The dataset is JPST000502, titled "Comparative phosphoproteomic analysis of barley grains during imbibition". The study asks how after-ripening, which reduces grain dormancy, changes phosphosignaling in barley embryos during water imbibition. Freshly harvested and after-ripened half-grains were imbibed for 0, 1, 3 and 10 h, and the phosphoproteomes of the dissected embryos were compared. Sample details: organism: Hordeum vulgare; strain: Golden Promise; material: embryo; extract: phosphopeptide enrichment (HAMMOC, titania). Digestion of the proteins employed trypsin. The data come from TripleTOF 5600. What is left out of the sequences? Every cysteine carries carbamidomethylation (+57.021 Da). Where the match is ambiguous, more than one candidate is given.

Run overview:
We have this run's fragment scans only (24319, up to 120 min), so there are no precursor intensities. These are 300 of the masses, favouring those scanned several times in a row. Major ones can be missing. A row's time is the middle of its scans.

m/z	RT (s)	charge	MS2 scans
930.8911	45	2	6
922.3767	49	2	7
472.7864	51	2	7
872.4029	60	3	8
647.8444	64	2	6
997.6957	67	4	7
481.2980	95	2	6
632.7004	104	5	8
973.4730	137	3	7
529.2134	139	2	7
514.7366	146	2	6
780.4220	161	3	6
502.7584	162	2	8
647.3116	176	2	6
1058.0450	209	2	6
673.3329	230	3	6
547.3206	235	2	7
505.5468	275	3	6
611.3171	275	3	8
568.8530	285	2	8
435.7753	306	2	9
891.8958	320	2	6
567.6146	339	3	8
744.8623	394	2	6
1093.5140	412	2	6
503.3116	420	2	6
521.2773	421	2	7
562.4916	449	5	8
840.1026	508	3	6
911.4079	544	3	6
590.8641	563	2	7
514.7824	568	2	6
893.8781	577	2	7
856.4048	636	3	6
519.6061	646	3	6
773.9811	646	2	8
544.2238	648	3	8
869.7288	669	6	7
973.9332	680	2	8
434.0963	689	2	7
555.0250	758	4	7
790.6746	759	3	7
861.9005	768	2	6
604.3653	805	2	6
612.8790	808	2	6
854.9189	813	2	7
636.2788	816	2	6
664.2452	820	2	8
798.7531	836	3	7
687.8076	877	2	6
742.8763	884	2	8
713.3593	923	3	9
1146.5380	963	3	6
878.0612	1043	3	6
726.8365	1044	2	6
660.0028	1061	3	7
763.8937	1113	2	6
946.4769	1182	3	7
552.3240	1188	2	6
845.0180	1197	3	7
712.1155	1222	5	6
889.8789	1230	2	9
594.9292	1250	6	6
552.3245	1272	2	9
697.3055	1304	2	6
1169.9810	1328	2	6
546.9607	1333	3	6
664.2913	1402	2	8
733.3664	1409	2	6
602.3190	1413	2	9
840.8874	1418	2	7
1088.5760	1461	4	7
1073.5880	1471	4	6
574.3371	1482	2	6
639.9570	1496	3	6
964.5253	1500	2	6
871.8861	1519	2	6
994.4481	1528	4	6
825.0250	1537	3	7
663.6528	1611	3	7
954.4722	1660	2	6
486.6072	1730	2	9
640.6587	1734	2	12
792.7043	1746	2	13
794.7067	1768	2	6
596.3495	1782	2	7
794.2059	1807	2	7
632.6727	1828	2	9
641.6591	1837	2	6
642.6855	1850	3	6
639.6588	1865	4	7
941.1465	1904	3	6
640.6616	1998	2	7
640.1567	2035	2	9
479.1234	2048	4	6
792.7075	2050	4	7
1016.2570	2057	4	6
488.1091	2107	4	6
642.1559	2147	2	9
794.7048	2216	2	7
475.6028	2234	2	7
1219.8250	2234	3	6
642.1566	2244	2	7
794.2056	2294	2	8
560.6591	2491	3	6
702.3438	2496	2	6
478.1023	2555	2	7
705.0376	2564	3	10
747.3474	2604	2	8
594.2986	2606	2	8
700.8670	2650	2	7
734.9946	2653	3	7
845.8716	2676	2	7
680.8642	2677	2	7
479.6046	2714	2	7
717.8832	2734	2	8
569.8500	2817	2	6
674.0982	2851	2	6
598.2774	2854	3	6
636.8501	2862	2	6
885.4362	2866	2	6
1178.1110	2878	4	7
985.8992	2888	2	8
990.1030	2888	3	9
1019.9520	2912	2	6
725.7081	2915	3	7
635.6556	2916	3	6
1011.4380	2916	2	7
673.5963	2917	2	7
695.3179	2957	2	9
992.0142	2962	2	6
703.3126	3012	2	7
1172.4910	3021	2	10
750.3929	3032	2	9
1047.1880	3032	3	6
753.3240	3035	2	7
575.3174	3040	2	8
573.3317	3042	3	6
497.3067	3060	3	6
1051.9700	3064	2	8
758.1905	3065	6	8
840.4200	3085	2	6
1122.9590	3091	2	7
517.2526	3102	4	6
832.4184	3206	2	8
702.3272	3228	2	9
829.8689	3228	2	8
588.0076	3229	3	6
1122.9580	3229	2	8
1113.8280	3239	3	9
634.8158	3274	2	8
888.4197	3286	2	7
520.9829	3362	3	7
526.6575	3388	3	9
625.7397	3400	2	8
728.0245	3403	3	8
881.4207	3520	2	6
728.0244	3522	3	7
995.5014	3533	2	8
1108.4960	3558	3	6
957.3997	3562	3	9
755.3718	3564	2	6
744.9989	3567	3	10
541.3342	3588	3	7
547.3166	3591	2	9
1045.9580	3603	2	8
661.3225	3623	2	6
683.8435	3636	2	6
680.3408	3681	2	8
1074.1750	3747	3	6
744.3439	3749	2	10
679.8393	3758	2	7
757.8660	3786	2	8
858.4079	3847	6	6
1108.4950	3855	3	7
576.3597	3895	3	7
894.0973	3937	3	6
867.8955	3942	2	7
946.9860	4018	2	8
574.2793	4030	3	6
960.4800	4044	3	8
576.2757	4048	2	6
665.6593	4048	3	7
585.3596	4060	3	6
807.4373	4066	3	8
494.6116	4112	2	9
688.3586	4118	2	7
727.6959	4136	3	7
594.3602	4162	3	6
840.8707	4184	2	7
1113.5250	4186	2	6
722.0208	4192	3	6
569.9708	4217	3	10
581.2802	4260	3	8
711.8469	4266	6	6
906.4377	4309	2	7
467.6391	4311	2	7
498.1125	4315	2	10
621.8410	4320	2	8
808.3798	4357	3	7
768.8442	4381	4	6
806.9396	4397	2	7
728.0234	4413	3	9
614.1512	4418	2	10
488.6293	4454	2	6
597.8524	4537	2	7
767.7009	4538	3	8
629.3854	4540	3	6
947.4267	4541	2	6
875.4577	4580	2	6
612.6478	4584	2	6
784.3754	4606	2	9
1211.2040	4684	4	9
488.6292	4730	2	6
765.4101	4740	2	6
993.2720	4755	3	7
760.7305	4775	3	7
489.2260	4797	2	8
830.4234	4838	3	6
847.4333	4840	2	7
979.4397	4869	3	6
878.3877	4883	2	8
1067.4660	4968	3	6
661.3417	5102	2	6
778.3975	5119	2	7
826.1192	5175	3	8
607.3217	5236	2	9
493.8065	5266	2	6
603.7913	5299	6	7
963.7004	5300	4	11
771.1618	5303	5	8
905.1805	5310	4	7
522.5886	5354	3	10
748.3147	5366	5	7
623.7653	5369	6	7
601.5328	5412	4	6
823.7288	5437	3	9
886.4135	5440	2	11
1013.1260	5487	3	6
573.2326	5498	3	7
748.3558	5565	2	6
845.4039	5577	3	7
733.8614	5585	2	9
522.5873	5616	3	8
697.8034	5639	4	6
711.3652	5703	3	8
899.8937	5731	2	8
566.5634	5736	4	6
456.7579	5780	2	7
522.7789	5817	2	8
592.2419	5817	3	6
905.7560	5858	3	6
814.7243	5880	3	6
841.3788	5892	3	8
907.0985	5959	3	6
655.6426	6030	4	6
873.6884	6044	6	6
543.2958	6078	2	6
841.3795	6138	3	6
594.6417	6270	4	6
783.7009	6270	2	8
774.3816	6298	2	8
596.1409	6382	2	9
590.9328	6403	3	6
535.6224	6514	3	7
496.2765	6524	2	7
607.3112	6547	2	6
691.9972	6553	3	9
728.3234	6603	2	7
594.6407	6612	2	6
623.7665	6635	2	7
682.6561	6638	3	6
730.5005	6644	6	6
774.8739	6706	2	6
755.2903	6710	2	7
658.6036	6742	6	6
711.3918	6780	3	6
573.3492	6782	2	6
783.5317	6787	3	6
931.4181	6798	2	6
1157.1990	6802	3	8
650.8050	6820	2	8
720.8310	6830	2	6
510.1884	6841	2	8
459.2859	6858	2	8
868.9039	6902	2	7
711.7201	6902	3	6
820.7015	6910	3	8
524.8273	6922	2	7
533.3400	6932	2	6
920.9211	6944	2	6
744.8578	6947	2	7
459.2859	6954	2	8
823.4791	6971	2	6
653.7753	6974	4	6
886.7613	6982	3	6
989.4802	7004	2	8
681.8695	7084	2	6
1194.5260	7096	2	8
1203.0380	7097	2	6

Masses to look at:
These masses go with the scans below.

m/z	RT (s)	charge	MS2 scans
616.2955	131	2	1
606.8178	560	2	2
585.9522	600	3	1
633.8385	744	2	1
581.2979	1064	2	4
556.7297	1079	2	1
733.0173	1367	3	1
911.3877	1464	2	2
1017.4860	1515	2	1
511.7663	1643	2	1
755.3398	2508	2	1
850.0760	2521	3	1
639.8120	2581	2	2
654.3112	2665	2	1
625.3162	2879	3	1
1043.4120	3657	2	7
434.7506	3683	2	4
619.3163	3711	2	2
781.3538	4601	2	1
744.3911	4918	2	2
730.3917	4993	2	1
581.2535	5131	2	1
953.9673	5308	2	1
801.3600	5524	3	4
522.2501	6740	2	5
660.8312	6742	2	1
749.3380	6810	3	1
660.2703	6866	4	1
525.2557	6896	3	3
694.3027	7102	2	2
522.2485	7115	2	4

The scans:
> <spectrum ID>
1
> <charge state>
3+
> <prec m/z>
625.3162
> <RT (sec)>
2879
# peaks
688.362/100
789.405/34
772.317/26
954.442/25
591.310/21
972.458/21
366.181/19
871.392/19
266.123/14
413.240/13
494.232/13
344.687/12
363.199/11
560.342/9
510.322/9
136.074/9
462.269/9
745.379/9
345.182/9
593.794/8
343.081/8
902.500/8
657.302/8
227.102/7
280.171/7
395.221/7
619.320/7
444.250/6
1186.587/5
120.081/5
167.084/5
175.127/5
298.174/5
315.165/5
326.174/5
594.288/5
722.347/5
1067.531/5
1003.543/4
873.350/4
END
Peak assignments: 688.362: y6 | 789.405: y7 | 772.317: b6 | 954.442: b8-H2O | 591.310: y5 | 972.458: b8 | 366.181: b3 | 871.392: b7 | 266.123: int HQ | 413.240: int TITP | 494.232: b4 | 344.687: y6++ | 363.199: y3 | 136.074: imm Y | 462.269: y4 | 345.182: y3-H2O | 593.794: b10++ | 902.500: y8 | 657.302: b5 | 227.102: int PE | 619.320: p-H2O+++ | 444.250: y4-H2O | 1186.587: b10 | 326.174: int PEV | 1067.531: b9-H2O | 1003.543: y9
Proposed sequence: DLHQYDVTITPEVTSR (prob. 99%)

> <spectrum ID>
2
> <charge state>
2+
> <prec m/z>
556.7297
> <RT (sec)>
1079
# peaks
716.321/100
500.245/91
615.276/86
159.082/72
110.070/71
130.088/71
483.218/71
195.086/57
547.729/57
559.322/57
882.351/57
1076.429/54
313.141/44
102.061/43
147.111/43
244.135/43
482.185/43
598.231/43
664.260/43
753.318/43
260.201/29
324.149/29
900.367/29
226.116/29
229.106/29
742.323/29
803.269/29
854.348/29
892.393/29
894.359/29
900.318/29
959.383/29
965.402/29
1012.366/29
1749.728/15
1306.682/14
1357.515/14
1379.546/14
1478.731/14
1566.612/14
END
Peak assignments: nothing assigned
Proposed sequence: no reliable match

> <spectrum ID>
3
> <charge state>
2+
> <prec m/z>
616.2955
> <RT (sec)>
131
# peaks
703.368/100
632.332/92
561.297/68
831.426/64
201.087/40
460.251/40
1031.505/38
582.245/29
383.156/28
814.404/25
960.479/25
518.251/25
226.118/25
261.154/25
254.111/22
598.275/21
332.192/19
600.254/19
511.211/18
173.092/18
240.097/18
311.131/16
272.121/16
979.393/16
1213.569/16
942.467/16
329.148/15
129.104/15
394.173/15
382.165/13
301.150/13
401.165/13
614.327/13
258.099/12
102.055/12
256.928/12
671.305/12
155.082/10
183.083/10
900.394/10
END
Peak assignments: 703.368: y8 | 632.332: y7 | 561.297: y6 | 831.426: y9 | 201.087: b2 | 460.251: y5 | 1031.505: y11 | 582.245: b6-H2O | 383.156: b4-H2O | 814.404: y9-NH3 | 960.479: y10 | 261.154: y2 | 254.111: b3-H2O | 332.192: y3 | 600.254: b6 | 511.211: b5-H2O | 173.092: a2 | 272.121: b3 | 942.467: y10-H2O | 301.150: int AATG | 401.165: b4 | 614.327: y7-H2O | 102.055: a1 | 671.305: b7 | 900.394: b10
Proposed sequence: EAAEQAATGAANK (prob. 90%)

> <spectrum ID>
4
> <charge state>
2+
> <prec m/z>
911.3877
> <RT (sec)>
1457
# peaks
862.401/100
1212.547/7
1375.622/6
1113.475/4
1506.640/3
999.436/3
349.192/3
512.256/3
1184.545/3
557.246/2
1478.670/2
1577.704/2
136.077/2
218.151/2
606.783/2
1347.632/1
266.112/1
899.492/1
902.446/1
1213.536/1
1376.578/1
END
Peak assignments: 862.401: p-H3PO4++ | 1212.547: b11-H3PO4 | 1375.622: b12-H3PO4 | 1113.475: b10-H3PO4 | 1506.640: b13-H3PO4 | 999.436: b9-H3PO4 | 349.192: y3 | 512.256: y4 | 557.246: b10-H3PO4++ | 1577.704: b14-H3PO4 | 136.077: imm Y | 218.151: y2 | 606.783: b11-H3PO4++
Proposed sequence: [Acetyl]-S[Phospho]TAEATREENVYMAK (prob. 50%); or [Acetyl]-STAEAT[Phospho]REENVYMAK (prob. 25%); or [Acetyl]-ST[Phospho]AEATREENVYMAK (prob. 10%)
These differ only in where the modification sits.

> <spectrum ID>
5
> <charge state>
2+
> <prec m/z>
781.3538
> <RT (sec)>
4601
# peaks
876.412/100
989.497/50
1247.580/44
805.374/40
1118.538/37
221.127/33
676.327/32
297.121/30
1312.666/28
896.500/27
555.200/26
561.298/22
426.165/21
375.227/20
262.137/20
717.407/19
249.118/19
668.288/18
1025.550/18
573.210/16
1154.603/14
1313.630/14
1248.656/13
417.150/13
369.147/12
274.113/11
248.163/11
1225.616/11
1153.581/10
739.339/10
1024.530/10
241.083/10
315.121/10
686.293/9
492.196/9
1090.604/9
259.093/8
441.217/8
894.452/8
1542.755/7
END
Peak assignments: 876.412: y7 | 989.497: y8 | 1247.580: y10 | 805.374: y6 | 1118.538: y9 | 676.327: y5 | 297.121: b3-H2O | 555.200: b5-H2O | 561.298: y4 | 426.165: b4-H2O | 375.227: y3 | 262.137: y2 | 668.288: b6-H2O | 573.210: b5 | 739.339: b7-H2O | 241.083: int EE-H2O | 686.293: b6 | 259.093: int EE
Proposed sequence: EGQEEIAEDWLDK (prob. 99%)

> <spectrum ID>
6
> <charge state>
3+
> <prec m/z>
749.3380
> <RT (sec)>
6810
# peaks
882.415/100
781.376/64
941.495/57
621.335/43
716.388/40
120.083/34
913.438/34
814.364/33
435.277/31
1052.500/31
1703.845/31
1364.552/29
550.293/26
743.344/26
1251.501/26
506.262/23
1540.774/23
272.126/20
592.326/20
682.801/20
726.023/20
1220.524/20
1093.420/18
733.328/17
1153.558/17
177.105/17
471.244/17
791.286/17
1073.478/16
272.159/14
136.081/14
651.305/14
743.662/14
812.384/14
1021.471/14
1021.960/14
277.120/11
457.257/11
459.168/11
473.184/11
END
Peak assignments: 882.415: y7 | 781.376: y6 | 621.335: y5 | 120.083: imm F | 435.277: y3 | 1052.500: y9 | 550.293: y4 | 743.344: p-H2O+++ | 1251.501: b11 | 682.801: b12++ | 1093.420: b9 | 733.328: b13++ | 1153.558: y10 | 177.105: a2 | 272.159: int TGL | 743.662: p-NH3+++ | 1021.471: y17++ | 277.120: int FE
Proposed sequence: GFFECTHDVTGLTCADFLR (prob. 99%)

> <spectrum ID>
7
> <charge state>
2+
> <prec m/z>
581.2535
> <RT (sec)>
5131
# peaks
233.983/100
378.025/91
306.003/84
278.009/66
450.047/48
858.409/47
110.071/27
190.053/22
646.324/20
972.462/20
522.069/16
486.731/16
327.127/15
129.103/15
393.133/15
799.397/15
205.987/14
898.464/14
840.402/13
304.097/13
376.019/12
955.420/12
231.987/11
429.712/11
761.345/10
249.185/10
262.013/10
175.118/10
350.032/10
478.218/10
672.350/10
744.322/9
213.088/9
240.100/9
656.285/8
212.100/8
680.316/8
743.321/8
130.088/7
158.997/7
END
Peak assignments: 858.409: y7 | 110.071: imm H | 190.053: b1 | 646.324: y5 | 972.462: y8 | 486.731: y8++ | 129.103: y1-H2O | 840.402: y7-H2O | 304.097: b2 | 955.420: y8-NH3 | 429.712: y7++ | 761.345: y6 | 478.218: y8-NH3++ | 744.322: y6-NH3 | 240.100: b2-CH4SO | 130.088: y1-NH3
Proposed sequence: [Acetyl]-M[Oxidation]NPDNFTHK (prob. 99%)

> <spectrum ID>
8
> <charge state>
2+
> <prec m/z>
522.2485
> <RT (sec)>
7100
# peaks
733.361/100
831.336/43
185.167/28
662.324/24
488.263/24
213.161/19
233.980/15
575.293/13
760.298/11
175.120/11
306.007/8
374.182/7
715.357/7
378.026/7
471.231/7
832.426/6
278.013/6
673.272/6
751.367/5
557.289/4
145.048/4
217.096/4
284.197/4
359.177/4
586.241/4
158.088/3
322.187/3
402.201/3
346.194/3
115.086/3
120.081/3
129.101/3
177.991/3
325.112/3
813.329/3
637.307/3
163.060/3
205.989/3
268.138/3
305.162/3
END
Peak assignments: 733.361: y7-H3PO4 | 831.336: y7 | 185.167: a2 | 662.324: y6-H3PO4 | 488.263: y4-H3PO4 | 213.161: b2 | 575.293: y5-H3PO4 | 760.298: y6 | 175.120: y1 | 832.426: y8-H3PO4 | 673.272: y5 | 284.197: b3 | 586.241: y4 | 322.187: y2 | 120.081: imm F | 813.329: y7-H2O | 305.162: y2-NH3
Proposed sequence: LVASSPS[Phospho]FR (prob. 95%)

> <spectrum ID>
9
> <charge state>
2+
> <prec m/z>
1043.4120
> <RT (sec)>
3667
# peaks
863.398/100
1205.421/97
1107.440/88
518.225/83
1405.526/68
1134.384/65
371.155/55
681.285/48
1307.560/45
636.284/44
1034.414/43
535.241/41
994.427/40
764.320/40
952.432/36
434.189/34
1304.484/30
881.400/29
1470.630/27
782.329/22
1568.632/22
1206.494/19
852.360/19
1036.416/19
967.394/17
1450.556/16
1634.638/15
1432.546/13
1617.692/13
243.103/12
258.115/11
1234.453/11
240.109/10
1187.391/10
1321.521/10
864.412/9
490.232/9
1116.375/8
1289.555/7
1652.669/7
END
Peak assignments: 863.398: b7-H2O | 1205.421: y11 | 1107.440: y11-H3PO4 | 518.225: b4 | 1405.526: y13 | 1134.384: y10 | 371.155: b3 | 681.285: b5 | 1307.560: y13-H3PO4 | 636.284: y6 | 1034.414: p-H2O++ | 535.241: y5 | 994.427: p-H3PO4++ | 764.320: b6-H2O | 952.432: b8 | 434.189: y4 | 1304.484: y12 | 881.400: b7 | 1470.630: y14-H3PO4 | 782.329: b6 | 1206.494: y12-H3PO4 | 852.360: y8 | 1036.416: y10-H3PO4 | 967.394: y9 | 1450.556: b12 | 1634.638: b14-H2O | 1432.546: b12-H2O | 1617.692: y15-H3PO4 | 1234.453: b10 | 1187.391: y11-H2O | 1321.521: b11 | 490.232: a4 | 1116.375: y10-H2O | 1652.669: b14
Proposed sequence: [Acetyl]-AEQFYTVAS[Phospho]DSETTGDDK (prob. 95%)

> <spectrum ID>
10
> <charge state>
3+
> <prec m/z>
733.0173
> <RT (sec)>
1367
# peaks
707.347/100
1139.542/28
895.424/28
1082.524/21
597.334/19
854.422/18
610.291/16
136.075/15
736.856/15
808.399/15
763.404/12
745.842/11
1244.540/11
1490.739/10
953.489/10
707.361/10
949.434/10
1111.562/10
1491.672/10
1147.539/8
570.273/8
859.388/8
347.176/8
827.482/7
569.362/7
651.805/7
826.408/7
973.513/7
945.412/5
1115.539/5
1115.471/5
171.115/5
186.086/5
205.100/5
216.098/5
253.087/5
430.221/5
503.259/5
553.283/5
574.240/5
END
Peak assignments: 707.347: y7 | 1139.542: b10 | 895.424: y9 | 1082.524: b9 | 597.334: b5 | 854.422: b7 | 610.291: y6 | 136.075: imm Y | 736.856: b13-H2O++ | 808.399: y8 | 745.842: b13++ | 1244.540: y12 | 953.489: b8 | 570.273: b10++ | 651.805: b11++ | 553.283: y5
Proposed sequence: TLRPEPCVEGYSTPGGYSAR (prob. 99%)

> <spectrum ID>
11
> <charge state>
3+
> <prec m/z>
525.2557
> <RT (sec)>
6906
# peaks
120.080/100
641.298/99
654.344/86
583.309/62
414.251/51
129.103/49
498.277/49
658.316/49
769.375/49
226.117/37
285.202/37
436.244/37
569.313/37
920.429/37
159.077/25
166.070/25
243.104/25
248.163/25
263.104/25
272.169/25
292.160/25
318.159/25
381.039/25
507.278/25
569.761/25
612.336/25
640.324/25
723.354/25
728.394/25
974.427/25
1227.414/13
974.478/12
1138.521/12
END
Peak assignments: 120.080: imm F | 641.298: b5-NH3 | 654.344: y6 | 583.309: y5 | 414.251: b3 | 129.103: y1-H2O | 658.316: b5 | 769.375: y7 | 285.202: b2 | 436.244: y4 | 920.429: b7 | 248.163: y2 | 263.104: int DF | 292.160: y5++ | 569.761: b9++ | 974.427: b8-NH3 | 1138.521: b9
Proposed sequence: KREEDFDAFTSTK (prob. 99%)

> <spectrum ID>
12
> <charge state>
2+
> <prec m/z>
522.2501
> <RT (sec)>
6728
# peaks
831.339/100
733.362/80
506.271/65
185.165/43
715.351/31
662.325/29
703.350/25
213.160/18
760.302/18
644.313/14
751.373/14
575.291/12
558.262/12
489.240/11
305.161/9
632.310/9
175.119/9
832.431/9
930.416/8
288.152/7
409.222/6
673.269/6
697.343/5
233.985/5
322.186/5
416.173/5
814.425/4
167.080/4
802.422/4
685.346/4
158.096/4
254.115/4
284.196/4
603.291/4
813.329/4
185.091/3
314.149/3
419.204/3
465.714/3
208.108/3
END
The same precursor as scan 8, but 6 min earlier. A modification may sit on another residue here, which would move the fragments between the two sites. The peaks in common include scan 8's b2, b3, y1, y2, y5, y6 and y7.
Peak assignments: 831.339: y7 | 733.362: y7-H3PO4 | 506.271: y4 | 185.165: a2 | 662.325: y6-H3PO4 | 213.160: b2 | 760.302: y6 | 575.291: y5-H3PO4 | 489.240: y4-NH3 | 305.161: y2-NH3 | 175.119: y1 | 832.431: y8-H3PO4 | 930.416: y8 | 288.152: y5-H3PO4++ | 409.222: y3 | 673.269: y5 | 322.186: y2 | 416.173: y7++ | 167.080: int PS-H2O | 284.196: b3 | 813.329: y7-H2O | 185.091: int PS | 465.714: y8++
Proposed sequence: LVASS[Phospho]PSFR (prob. 99%)

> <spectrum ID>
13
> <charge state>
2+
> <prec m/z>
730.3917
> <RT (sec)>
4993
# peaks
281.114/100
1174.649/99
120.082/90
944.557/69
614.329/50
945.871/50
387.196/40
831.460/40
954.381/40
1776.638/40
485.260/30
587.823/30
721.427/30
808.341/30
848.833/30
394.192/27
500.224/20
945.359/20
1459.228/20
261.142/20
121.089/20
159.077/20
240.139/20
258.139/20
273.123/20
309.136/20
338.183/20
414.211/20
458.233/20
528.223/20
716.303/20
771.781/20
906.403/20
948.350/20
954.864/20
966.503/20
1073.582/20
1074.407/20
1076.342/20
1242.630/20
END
Peak assignments: 1174.649: y10 | 944.557: y8 | 614.329: y5-NH3 | 831.460: y7 | 587.823: y10++ | 159.077: a2 | 258.139: a3 | 338.183: int SLH | 414.211: int LHY | 966.503: b9 | 1073.582: y9 | 1242.630: b11
Proposed sequence: DAVTELSLHYLAK (prob. 98%)

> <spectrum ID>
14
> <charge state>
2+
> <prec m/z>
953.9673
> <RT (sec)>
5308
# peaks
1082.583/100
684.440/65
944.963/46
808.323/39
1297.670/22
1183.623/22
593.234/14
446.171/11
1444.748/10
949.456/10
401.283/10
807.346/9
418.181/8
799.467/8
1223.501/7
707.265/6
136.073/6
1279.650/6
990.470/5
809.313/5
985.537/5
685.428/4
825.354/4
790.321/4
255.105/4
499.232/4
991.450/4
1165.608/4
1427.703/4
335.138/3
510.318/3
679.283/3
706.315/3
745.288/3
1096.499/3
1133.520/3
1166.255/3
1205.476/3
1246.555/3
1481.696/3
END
Peak assignments: 1082.583: y10 | 684.440: y6 | 944.963: p-H2O++ | 808.323: b8-NH3 | 1297.670: y12 | 1183.623: y11 | 593.234: b6-NH3 | 446.171: b5-NH3 | 1444.748: y13 | 401.283: y3 | 807.346: b8-H2O | 799.467: y7 | 1223.501: b12 | 707.265: b7-NH3 | 1279.650: y12-H2O | 985.537: y9 | 825.354: b8 | 1165.608: y11-H2O | 1427.703: y13-NH3 | 1205.476: b12-H2O
Proposed sequence: QGGGYFNTPGEDPSVLLR (prob. 90%)

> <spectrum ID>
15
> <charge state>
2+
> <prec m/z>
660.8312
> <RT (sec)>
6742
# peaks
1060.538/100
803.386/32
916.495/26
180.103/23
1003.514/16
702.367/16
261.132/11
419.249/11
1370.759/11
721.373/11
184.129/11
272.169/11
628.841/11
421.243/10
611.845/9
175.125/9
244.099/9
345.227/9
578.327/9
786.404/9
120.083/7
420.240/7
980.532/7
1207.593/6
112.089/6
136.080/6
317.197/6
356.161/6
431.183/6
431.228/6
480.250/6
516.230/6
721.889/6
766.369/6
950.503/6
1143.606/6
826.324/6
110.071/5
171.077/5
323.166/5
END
Peak assignments: 1060.538: y10 | 803.386: y7 | 916.495: y8 | 1003.514: y9 | 702.367: y6 | 261.132: b2 | 628.841: p-CH4SO++ | 345.227: y3 | 1207.593: y11 | 112.089: imm R-NH3
Proposed sequence: LM[Oxidation]GSLTNNEGLR (prob. 99%)

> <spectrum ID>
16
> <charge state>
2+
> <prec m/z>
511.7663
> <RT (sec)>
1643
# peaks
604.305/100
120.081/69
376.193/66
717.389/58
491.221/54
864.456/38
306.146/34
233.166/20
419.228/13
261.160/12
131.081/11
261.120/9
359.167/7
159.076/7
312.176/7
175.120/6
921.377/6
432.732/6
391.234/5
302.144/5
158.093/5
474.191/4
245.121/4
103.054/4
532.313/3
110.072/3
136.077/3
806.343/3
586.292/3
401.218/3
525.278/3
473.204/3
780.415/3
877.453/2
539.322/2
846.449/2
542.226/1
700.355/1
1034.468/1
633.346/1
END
Peak assignments: 604.305: y6 | 120.081: imm F | 376.193: y4 | 717.389: y7 | 491.221: y5 | 864.456: y8 | 306.146: b3 | 233.166: int FL-CO | 419.228: b4 | 261.160: int FL | 131.081: a2 | 359.167: y4-NH3 | 159.076: b2 | 175.120: y1 | 432.732: y8++ | 391.234: a4 | 302.144: y3-NH3 | 158.093: y1-NH3 | 474.191: y5-NH3 | 245.121: y2-NH3 | 532.313: b5 | 586.292: y6-H2O | 401.218: b4-H2O | 846.449: y8-H2O | 700.355: y7-NH3
Proposed sequence: SAFLLDGGSR (prob. 99%)

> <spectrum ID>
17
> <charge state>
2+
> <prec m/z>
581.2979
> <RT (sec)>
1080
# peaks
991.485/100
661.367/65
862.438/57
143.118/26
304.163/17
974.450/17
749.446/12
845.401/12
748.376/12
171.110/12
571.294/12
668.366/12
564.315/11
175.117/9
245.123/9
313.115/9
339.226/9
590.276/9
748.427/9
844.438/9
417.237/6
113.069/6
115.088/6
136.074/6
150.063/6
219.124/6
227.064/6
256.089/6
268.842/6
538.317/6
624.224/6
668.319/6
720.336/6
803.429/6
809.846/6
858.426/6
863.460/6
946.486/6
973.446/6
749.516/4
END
Peak assignments: 991.485: y8 | 661.367: y5 | 862.438: y7 | 143.118: a2 | 304.163: y2 | 974.450: y8-NH3 | 845.401: y7-NH3 | 171.110: b2 | 564.315: y4 | 175.117: y1 | 844.438: y7-H2O | 858.426: b8
Proposed sequence: AVENSPFLER (prob. 99%)

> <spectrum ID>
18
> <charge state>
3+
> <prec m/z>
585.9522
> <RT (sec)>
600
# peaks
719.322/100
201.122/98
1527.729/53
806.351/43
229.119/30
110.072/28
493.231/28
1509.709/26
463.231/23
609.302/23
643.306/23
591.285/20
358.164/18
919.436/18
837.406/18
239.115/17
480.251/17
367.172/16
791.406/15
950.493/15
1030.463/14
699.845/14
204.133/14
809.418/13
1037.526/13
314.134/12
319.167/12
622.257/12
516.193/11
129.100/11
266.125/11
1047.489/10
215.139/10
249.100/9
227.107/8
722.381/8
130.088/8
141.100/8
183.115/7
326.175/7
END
Peak assignments: 719.322: y7 | 201.122: a2 | 1527.729: y14 | 806.351: y8 | 229.119: b2 | 110.072: imm H | 493.231: y5 | 1509.709: y14-H2O | 643.306: y12++ | 358.164: b3 | 919.436: y9 | 837.406: b7 | 239.115: int TH | 367.172: int THQ | 950.493: b8 | 1030.463: y10-NH3 | 699.845: y13++ | 204.133: y2 | 809.418: a7 | 1037.526: b9 | 314.134: int SPE | 516.193: int PESSD | 266.125: int HQ | 1047.489: y10 | 215.139: int IT | 130.088: y1-NH3
Proposed sequence: DIEITHQISPESSDGK (prob. 99%)

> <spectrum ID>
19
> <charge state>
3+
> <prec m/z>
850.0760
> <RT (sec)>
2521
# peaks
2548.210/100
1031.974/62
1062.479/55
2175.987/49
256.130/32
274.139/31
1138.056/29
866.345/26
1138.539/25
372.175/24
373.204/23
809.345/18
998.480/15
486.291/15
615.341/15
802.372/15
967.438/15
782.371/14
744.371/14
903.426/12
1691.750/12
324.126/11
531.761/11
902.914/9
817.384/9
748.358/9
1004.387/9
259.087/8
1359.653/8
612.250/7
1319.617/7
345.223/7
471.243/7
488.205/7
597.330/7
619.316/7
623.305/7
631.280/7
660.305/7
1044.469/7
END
Peak assignments: 1031.974: y19++ | 1062.479: y11 | 2175.987: y20 | 256.130: b3-H2O | 274.139: b3 | 1138.056: y21++ | 866.345: y9 | 372.175: int IEE | 373.204: b4 | 809.345: y8 | 998.480: y11-CH4SO | 486.291: b5 | 615.341: b6 | 967.438: y18++ | 744.371: b7 | 1691.750: y16 | 902.914: y17++ | 1319.617: y13 | 471.243: int VIEE | 597.330: b6-H2O | 660.305: y13++ | 1044.469: y11-H2O
Proposed sequence: SSVVIEEIQEDEKPVGGEGQM[Oxidation]GSK (prob. 90%)

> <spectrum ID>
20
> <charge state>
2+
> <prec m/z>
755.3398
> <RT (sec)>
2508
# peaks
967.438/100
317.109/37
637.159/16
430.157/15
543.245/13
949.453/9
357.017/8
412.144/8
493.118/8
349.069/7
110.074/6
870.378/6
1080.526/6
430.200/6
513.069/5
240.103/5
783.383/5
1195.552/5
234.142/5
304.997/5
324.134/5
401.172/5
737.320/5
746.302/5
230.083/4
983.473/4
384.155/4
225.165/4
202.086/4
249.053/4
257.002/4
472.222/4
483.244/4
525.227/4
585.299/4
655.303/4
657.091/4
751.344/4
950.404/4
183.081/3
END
Peak assignments: 967.438: y9 | 317.109: int SGGD | 430.157: b5 | 543.245: b6 | 412.144: b5-H2O | 870.378: y8 | 1080.526: y10 | 1195.552: y11 | 234.142: y2 | 525.227: b6-H2O | 655.303: y13++ | 950.404: y9-NH3
Proposed sequence: [Acetyl]-ASGGDLPSGFTDESK (prob. 90%)

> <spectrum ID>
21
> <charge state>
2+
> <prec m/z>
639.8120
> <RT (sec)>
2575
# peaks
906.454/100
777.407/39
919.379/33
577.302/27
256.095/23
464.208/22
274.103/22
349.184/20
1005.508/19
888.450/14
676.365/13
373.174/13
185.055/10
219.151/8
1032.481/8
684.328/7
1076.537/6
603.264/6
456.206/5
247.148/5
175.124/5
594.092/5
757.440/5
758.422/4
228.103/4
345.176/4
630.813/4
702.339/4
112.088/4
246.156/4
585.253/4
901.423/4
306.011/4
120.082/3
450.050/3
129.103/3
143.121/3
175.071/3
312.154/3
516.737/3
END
Peak assignments: 906.454: y8 | 777.407: y7 | 577.302: y5 | 256.095: b3-H2O | 464.208: y4 | 274.103: b3 | 349.184: y3 | 1005.508: y9 | 888.450: y8-H2O | 676.365: y6 | 373.174: b4 | 185.055: b2-H2O | 684.328: b7-H2O | 1076.537: y10 | 603.264: b6 | 345.176: a4 | 630.813: p-H2O++ | 702.339: b7 | 112.088: imm R-NH3 | 585.253: b6-H2O | 175.071: a2
Proposed sequence: DSAVETVLDSSR (prob. 99%)

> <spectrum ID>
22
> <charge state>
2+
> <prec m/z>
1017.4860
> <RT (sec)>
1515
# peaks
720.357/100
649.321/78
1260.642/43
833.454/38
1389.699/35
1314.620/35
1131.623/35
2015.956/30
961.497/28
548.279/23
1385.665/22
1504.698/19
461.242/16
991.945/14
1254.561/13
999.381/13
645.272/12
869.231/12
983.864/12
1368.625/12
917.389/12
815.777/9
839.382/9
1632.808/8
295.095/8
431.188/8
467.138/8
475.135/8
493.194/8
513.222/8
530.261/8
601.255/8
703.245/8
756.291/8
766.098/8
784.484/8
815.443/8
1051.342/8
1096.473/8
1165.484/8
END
Peak assignments: 720.357: y7 | 649.321: y6 | 1260.642: y12 | 833.454: y8 | 1389.699: y13 | 1314.620: b12 | 1131.623: y11 | 961.497: y9 | 548.279: y5 | 1385.665: b13 | 1504.698: y14 | 461.242: y4 | 645.272: b6 | 1368.625: b13-NH3 | 1632.808: y15 | 431.188: int TSNQ | 513.222: b5-NH3 | 530.261: b5 | 815.443: y8-H2O
Proposed sequence: VTSNQDEELGQIATSNATR (prob. 99%)

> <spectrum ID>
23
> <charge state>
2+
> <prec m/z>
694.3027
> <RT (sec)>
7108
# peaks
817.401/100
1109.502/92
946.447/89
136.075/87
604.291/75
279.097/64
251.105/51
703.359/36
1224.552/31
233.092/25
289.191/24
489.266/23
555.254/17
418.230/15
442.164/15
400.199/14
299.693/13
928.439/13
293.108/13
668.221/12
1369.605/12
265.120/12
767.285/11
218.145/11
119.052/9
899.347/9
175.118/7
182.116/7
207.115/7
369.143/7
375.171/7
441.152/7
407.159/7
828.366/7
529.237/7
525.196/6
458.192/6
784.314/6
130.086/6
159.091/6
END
Peak assignments: 817.401: y8 | 1109.502: y10 | 946.447: y9 | 136.075: imm Y | 604.291: y6 | 279.097: b2 | 251.105: a2 | 703.359: y7 | 1224.552: y11 | 289.191: y3 | 489.266: y5 | 555.254: y10++ | 418.230: y4 | 442.164: b3 | 400.199: y8-H2O++ | 928.439: y9-H2O | 668.221: b5-NH3 | 767.285: b6-NH3 | 899.347: b7 | 407.159: int YEN | 784.314: b6 | 130.086: y1-NH3
Proposed sequence: YDYENVDAEAAK (prob. 99%)

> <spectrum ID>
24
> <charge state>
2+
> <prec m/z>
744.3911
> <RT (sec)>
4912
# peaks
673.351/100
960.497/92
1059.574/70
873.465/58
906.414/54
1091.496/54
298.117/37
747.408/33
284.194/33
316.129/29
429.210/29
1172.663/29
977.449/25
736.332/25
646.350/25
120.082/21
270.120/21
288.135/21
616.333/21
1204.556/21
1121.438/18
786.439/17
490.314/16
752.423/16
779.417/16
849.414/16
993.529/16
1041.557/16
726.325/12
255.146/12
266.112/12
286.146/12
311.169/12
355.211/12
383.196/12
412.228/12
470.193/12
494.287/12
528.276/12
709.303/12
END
Peak assignments: 673.351: y7 | 960.497: y10 | 1059.574: y11 | 873.465: y9 | 298.117: b2-H2O | 316.129: b2 | 429.210: b3 | 1172.663: y12 | 288.135: a2 | 616.333: y6 | 786.439: y8 | 1041.557: y11-H2O | 528.276: b4
Proposed sequence: EWIVSSLGPDAVSK (prob. 99%)

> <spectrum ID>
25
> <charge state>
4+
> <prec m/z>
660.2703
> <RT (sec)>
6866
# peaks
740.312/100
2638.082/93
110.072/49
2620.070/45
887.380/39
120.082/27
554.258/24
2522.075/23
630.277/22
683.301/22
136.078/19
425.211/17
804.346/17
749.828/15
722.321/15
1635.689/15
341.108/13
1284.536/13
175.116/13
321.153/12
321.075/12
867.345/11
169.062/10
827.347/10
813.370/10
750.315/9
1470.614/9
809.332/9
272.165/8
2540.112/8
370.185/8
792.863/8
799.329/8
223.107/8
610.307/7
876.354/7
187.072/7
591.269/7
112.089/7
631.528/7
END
Peak assignments: 740.312: y6 | 110.072: imm H | 887.380: y7 | 120.082: imm F | 554.258: y4 | 683.301: y5 | 136.078: imm Y | 425.211: y3 | 722.321: y6-H2O | 341.108: b4-H2O | 175.116: y1 | 321.153: y2-NH3 | 867.345: b16-H2O++ | 169.062: b2-H2O | 827.347: b16-H3PO4++ | 792.863: y13++ | 876.354: b16++ | 187.072: b2
Proposed sequence: EGGDEGRS[Phospho]GESGRPYHFGEESYR (prob. 85%)

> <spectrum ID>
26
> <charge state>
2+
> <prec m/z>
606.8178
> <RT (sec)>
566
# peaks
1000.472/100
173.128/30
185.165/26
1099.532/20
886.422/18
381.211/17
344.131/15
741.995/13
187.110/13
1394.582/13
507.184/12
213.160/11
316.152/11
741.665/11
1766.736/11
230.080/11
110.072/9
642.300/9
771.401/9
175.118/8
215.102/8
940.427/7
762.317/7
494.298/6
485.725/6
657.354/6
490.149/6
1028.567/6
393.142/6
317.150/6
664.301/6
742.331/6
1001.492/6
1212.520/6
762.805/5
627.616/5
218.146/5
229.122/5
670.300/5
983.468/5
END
Peak assignments: 1000.472: y8 | 185.165: a2 | 1099.532: y9 | 886.422: y7 | 381.211: y3 | 507.184: int NDNY | 213.160: b2 | 771.401: y6 | 494.298: y4 | 657.354: y5 | 393.142: int DNY | 218.146: y2
Proposed sequence: IVNDNYLYAK (prob. 90%); or IVNDNYIYAK (prob. 10%)
Mass alone cannot separate the I and L versions.

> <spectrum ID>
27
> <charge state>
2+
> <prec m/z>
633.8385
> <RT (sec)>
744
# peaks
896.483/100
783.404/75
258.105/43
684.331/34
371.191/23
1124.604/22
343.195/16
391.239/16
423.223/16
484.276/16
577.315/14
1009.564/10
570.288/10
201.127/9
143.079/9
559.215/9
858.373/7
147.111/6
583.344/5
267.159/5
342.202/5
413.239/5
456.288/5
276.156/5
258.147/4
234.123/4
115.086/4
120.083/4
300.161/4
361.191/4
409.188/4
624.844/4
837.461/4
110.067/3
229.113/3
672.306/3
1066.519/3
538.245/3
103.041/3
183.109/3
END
Peak assignments: 896.483: y7 | 783.404: y6 | 258.105: b3 | 684.331: y5 | 371.191: b4 | 1124.604: y9 | 343.195: a4 | 423.223: y3 | 484.276: b5 | 1009.564: y8 | 570.288: y4 | 143.079: b2 | 147.111: y1 | 583.344: b6 | 342.202: int DIL | 413.239: int ADIL | 276.156: y2 | 258.147: y2-H2O | 115.086: a2 | 120.083: imm F | 409.188: int NFF | 624.844: p-H2O++
Proposed sequence: AADILVNFFEK (prob. 99%)

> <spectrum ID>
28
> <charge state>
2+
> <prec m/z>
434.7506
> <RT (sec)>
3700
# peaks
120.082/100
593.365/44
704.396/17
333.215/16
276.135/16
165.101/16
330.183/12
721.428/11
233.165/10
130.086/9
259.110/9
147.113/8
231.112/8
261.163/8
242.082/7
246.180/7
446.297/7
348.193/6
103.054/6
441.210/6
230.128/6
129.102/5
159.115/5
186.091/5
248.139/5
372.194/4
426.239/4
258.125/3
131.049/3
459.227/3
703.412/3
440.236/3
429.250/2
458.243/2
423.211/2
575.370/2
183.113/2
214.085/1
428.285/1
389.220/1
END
Peak assignments: 120.082: imm F | 593.365: y5 | 704.396: y6-NH3 | 333.215: y3 | 276.135: b2 | 330.183: int FLS-H2O | 721.428: y6 | 233.165: int FL-CO | 130.086: y1-NH3 | 259.110: b2-NH3 | 147.113: y1 | 261.163: int FL | 246.180: y2 | 446.297: y4 | 348.193: int FLS | 129.102: y1-H2O | 248.139: a2 | 426.239: p-NH3++ | 258.125: b2-H2O | 703.412: y6-H2O | 423.211: b3 | 428.285: y4-H2O | 389.220: int QFL
Proposed sequence: FQFLSVK (prob. 90%)

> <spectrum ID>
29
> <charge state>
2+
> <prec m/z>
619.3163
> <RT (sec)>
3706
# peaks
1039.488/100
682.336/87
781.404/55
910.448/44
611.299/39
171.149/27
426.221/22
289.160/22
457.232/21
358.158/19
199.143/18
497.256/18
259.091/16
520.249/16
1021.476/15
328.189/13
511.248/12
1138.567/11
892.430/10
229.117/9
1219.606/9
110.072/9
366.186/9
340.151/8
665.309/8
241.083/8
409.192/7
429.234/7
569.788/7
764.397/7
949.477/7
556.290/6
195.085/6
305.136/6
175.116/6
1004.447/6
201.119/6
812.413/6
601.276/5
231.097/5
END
Peak assignments: 1039.488: y10 | 682.336: y7 | 781.404: y8 | 910.448: y9 | 611.299: y6 | 171.149: a2 | 426.221: y4 | 289.160: y3 | 457.232: b4 | 358.158: int VEE | 199.143: b2 | 497.256: y5 | 259.091: int EE | 520.249: y10++ | 1021.476: y10-H2O | 328.189: b3 | 511.248: y10-H2O++ | 1138.567: y11 | 892.430: y9-H2O | 229.117: int VE | 110.072: imm H | 340.151: int VEE-H2O | 665.309: y7-NH3 | 241.083: int EE-H2O | 409.192: y4-NH3 | 429.234: a4 | 569.788: y11++ | 949.477: b9 | 556.290: b5 | 195.085: int HG | 175.116: y1 | 812.413: b8 | 231.097: int EE-CO
Proposed sequence: VVEEVANAHGGR (prob. 99%)

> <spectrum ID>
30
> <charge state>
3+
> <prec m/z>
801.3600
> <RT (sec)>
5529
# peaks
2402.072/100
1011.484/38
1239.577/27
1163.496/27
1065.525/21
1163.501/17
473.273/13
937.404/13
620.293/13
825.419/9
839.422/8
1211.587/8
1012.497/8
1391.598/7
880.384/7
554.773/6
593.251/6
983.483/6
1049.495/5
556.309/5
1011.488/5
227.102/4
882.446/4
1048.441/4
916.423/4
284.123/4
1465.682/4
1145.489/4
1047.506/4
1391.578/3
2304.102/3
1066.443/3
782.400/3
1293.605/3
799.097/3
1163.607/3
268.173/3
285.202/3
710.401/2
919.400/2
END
Peak assignments: 2402.072: p | 1011.484: b9 | 1239.577: b11 | 1163.496: y10 | 1065.525: y10-H3PO4 | 473.273: y4 | 937.404: y8 | 620.293: b11++ | 825.419: b7 | 839.422: y8-H3PO4 | 1211.587: a11 | 1391.598: y12 | 880.384: y7 | 554.773: b10++ | 556.309: y5-H3PO4 | 227.102: int EP | 882.446: b8 | 1048.441: y9-H2O | 916.423: b17-H3PO4++ | 284.123: int GEP | 1465.682: b13 | 1145.489: y10-H2O | 1066.443: y9 | 782.400: y7-H3PO4 | 1293.605: y12-H3PO4 | 268.173: b2-NH3 | 285.202: b2 | 710.401: b6 | 919.400: y8-H2O
Proposed sequence: KRPAQEDGEPMPEGPET[Phospho]PTQK (prob. 99%)

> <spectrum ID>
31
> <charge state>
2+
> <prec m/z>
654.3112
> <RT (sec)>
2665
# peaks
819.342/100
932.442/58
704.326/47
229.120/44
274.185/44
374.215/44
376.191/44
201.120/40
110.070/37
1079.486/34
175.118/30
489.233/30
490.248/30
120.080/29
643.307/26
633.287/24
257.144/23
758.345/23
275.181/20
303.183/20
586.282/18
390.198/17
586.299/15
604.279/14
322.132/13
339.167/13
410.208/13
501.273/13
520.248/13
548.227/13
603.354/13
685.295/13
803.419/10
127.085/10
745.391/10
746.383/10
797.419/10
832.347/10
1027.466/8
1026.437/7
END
Peak assignments: 819.342: y7 | 932.442: y8 | 704.326: y6 | 229.120: b2 | 376.191: b3 | 201.120: a2 | 1079.486: y9 | 120.080: imm F | 633.287: y5 | 586.282: b5-H2O | 390.198: y3
Proposed sequence: DLFLDAENDQK (prob. 99%)

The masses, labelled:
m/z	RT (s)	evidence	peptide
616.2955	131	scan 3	EAAEQAATGAANK
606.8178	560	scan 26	IVNDNYLYAK
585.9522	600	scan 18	DIEITHQISPESSDGK
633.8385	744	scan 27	AADILVNFFEK
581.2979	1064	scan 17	AVENSPFLER
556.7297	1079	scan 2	unknown
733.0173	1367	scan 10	TLRPEPCVEGYSTPGGYSAR
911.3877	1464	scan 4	[Acetyl]-S[Phospho]TAEATREENVYMAK (site uncertain)
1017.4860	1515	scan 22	VTSNQDEELGQIATSNATR
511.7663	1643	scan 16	SAFLLDGGSR
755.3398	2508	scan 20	[Acetyl]-ASGGDLPSGFTDESK
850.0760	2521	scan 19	SSVVIEEIQEDEKPVGGEGQM[Oxidation]GSK
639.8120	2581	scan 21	DSAVETVLDSSR
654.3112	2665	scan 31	DLFLDAENDQK
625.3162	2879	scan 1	DLHQYDVTITPEVTSR
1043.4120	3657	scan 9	[Acetyl]-AEQFYTVAS[Phospho]DSETTGDDK
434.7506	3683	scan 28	FQFLSVK
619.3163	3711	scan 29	VVEEVANAHGGR
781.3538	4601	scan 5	EGQEEIAEDWLDK
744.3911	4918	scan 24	EWIVSSLGPDAVSK
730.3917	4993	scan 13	DAVTELSLHYLAK
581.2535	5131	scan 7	[Acetyl]-M[Oxidation]NPDNFTHK
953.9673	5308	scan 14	QGGGYFNTPGEDPSVLLR
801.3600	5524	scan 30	KRPAQEDGEPMPEGPET[Phospho]PTQK
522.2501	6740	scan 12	LVASS[Phospho]PSFR
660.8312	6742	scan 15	LM[Oxidation]GSLTNNEGLR
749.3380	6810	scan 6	GFFECTHDVTGLTCADFLR
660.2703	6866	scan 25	EGGDEGRS[Phospho]GESGRPYHFGEESYR
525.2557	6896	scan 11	KREEDFDAFTSTK
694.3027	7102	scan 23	YDYENVDAEAAK
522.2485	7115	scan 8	LVASSPS[Phospho]FR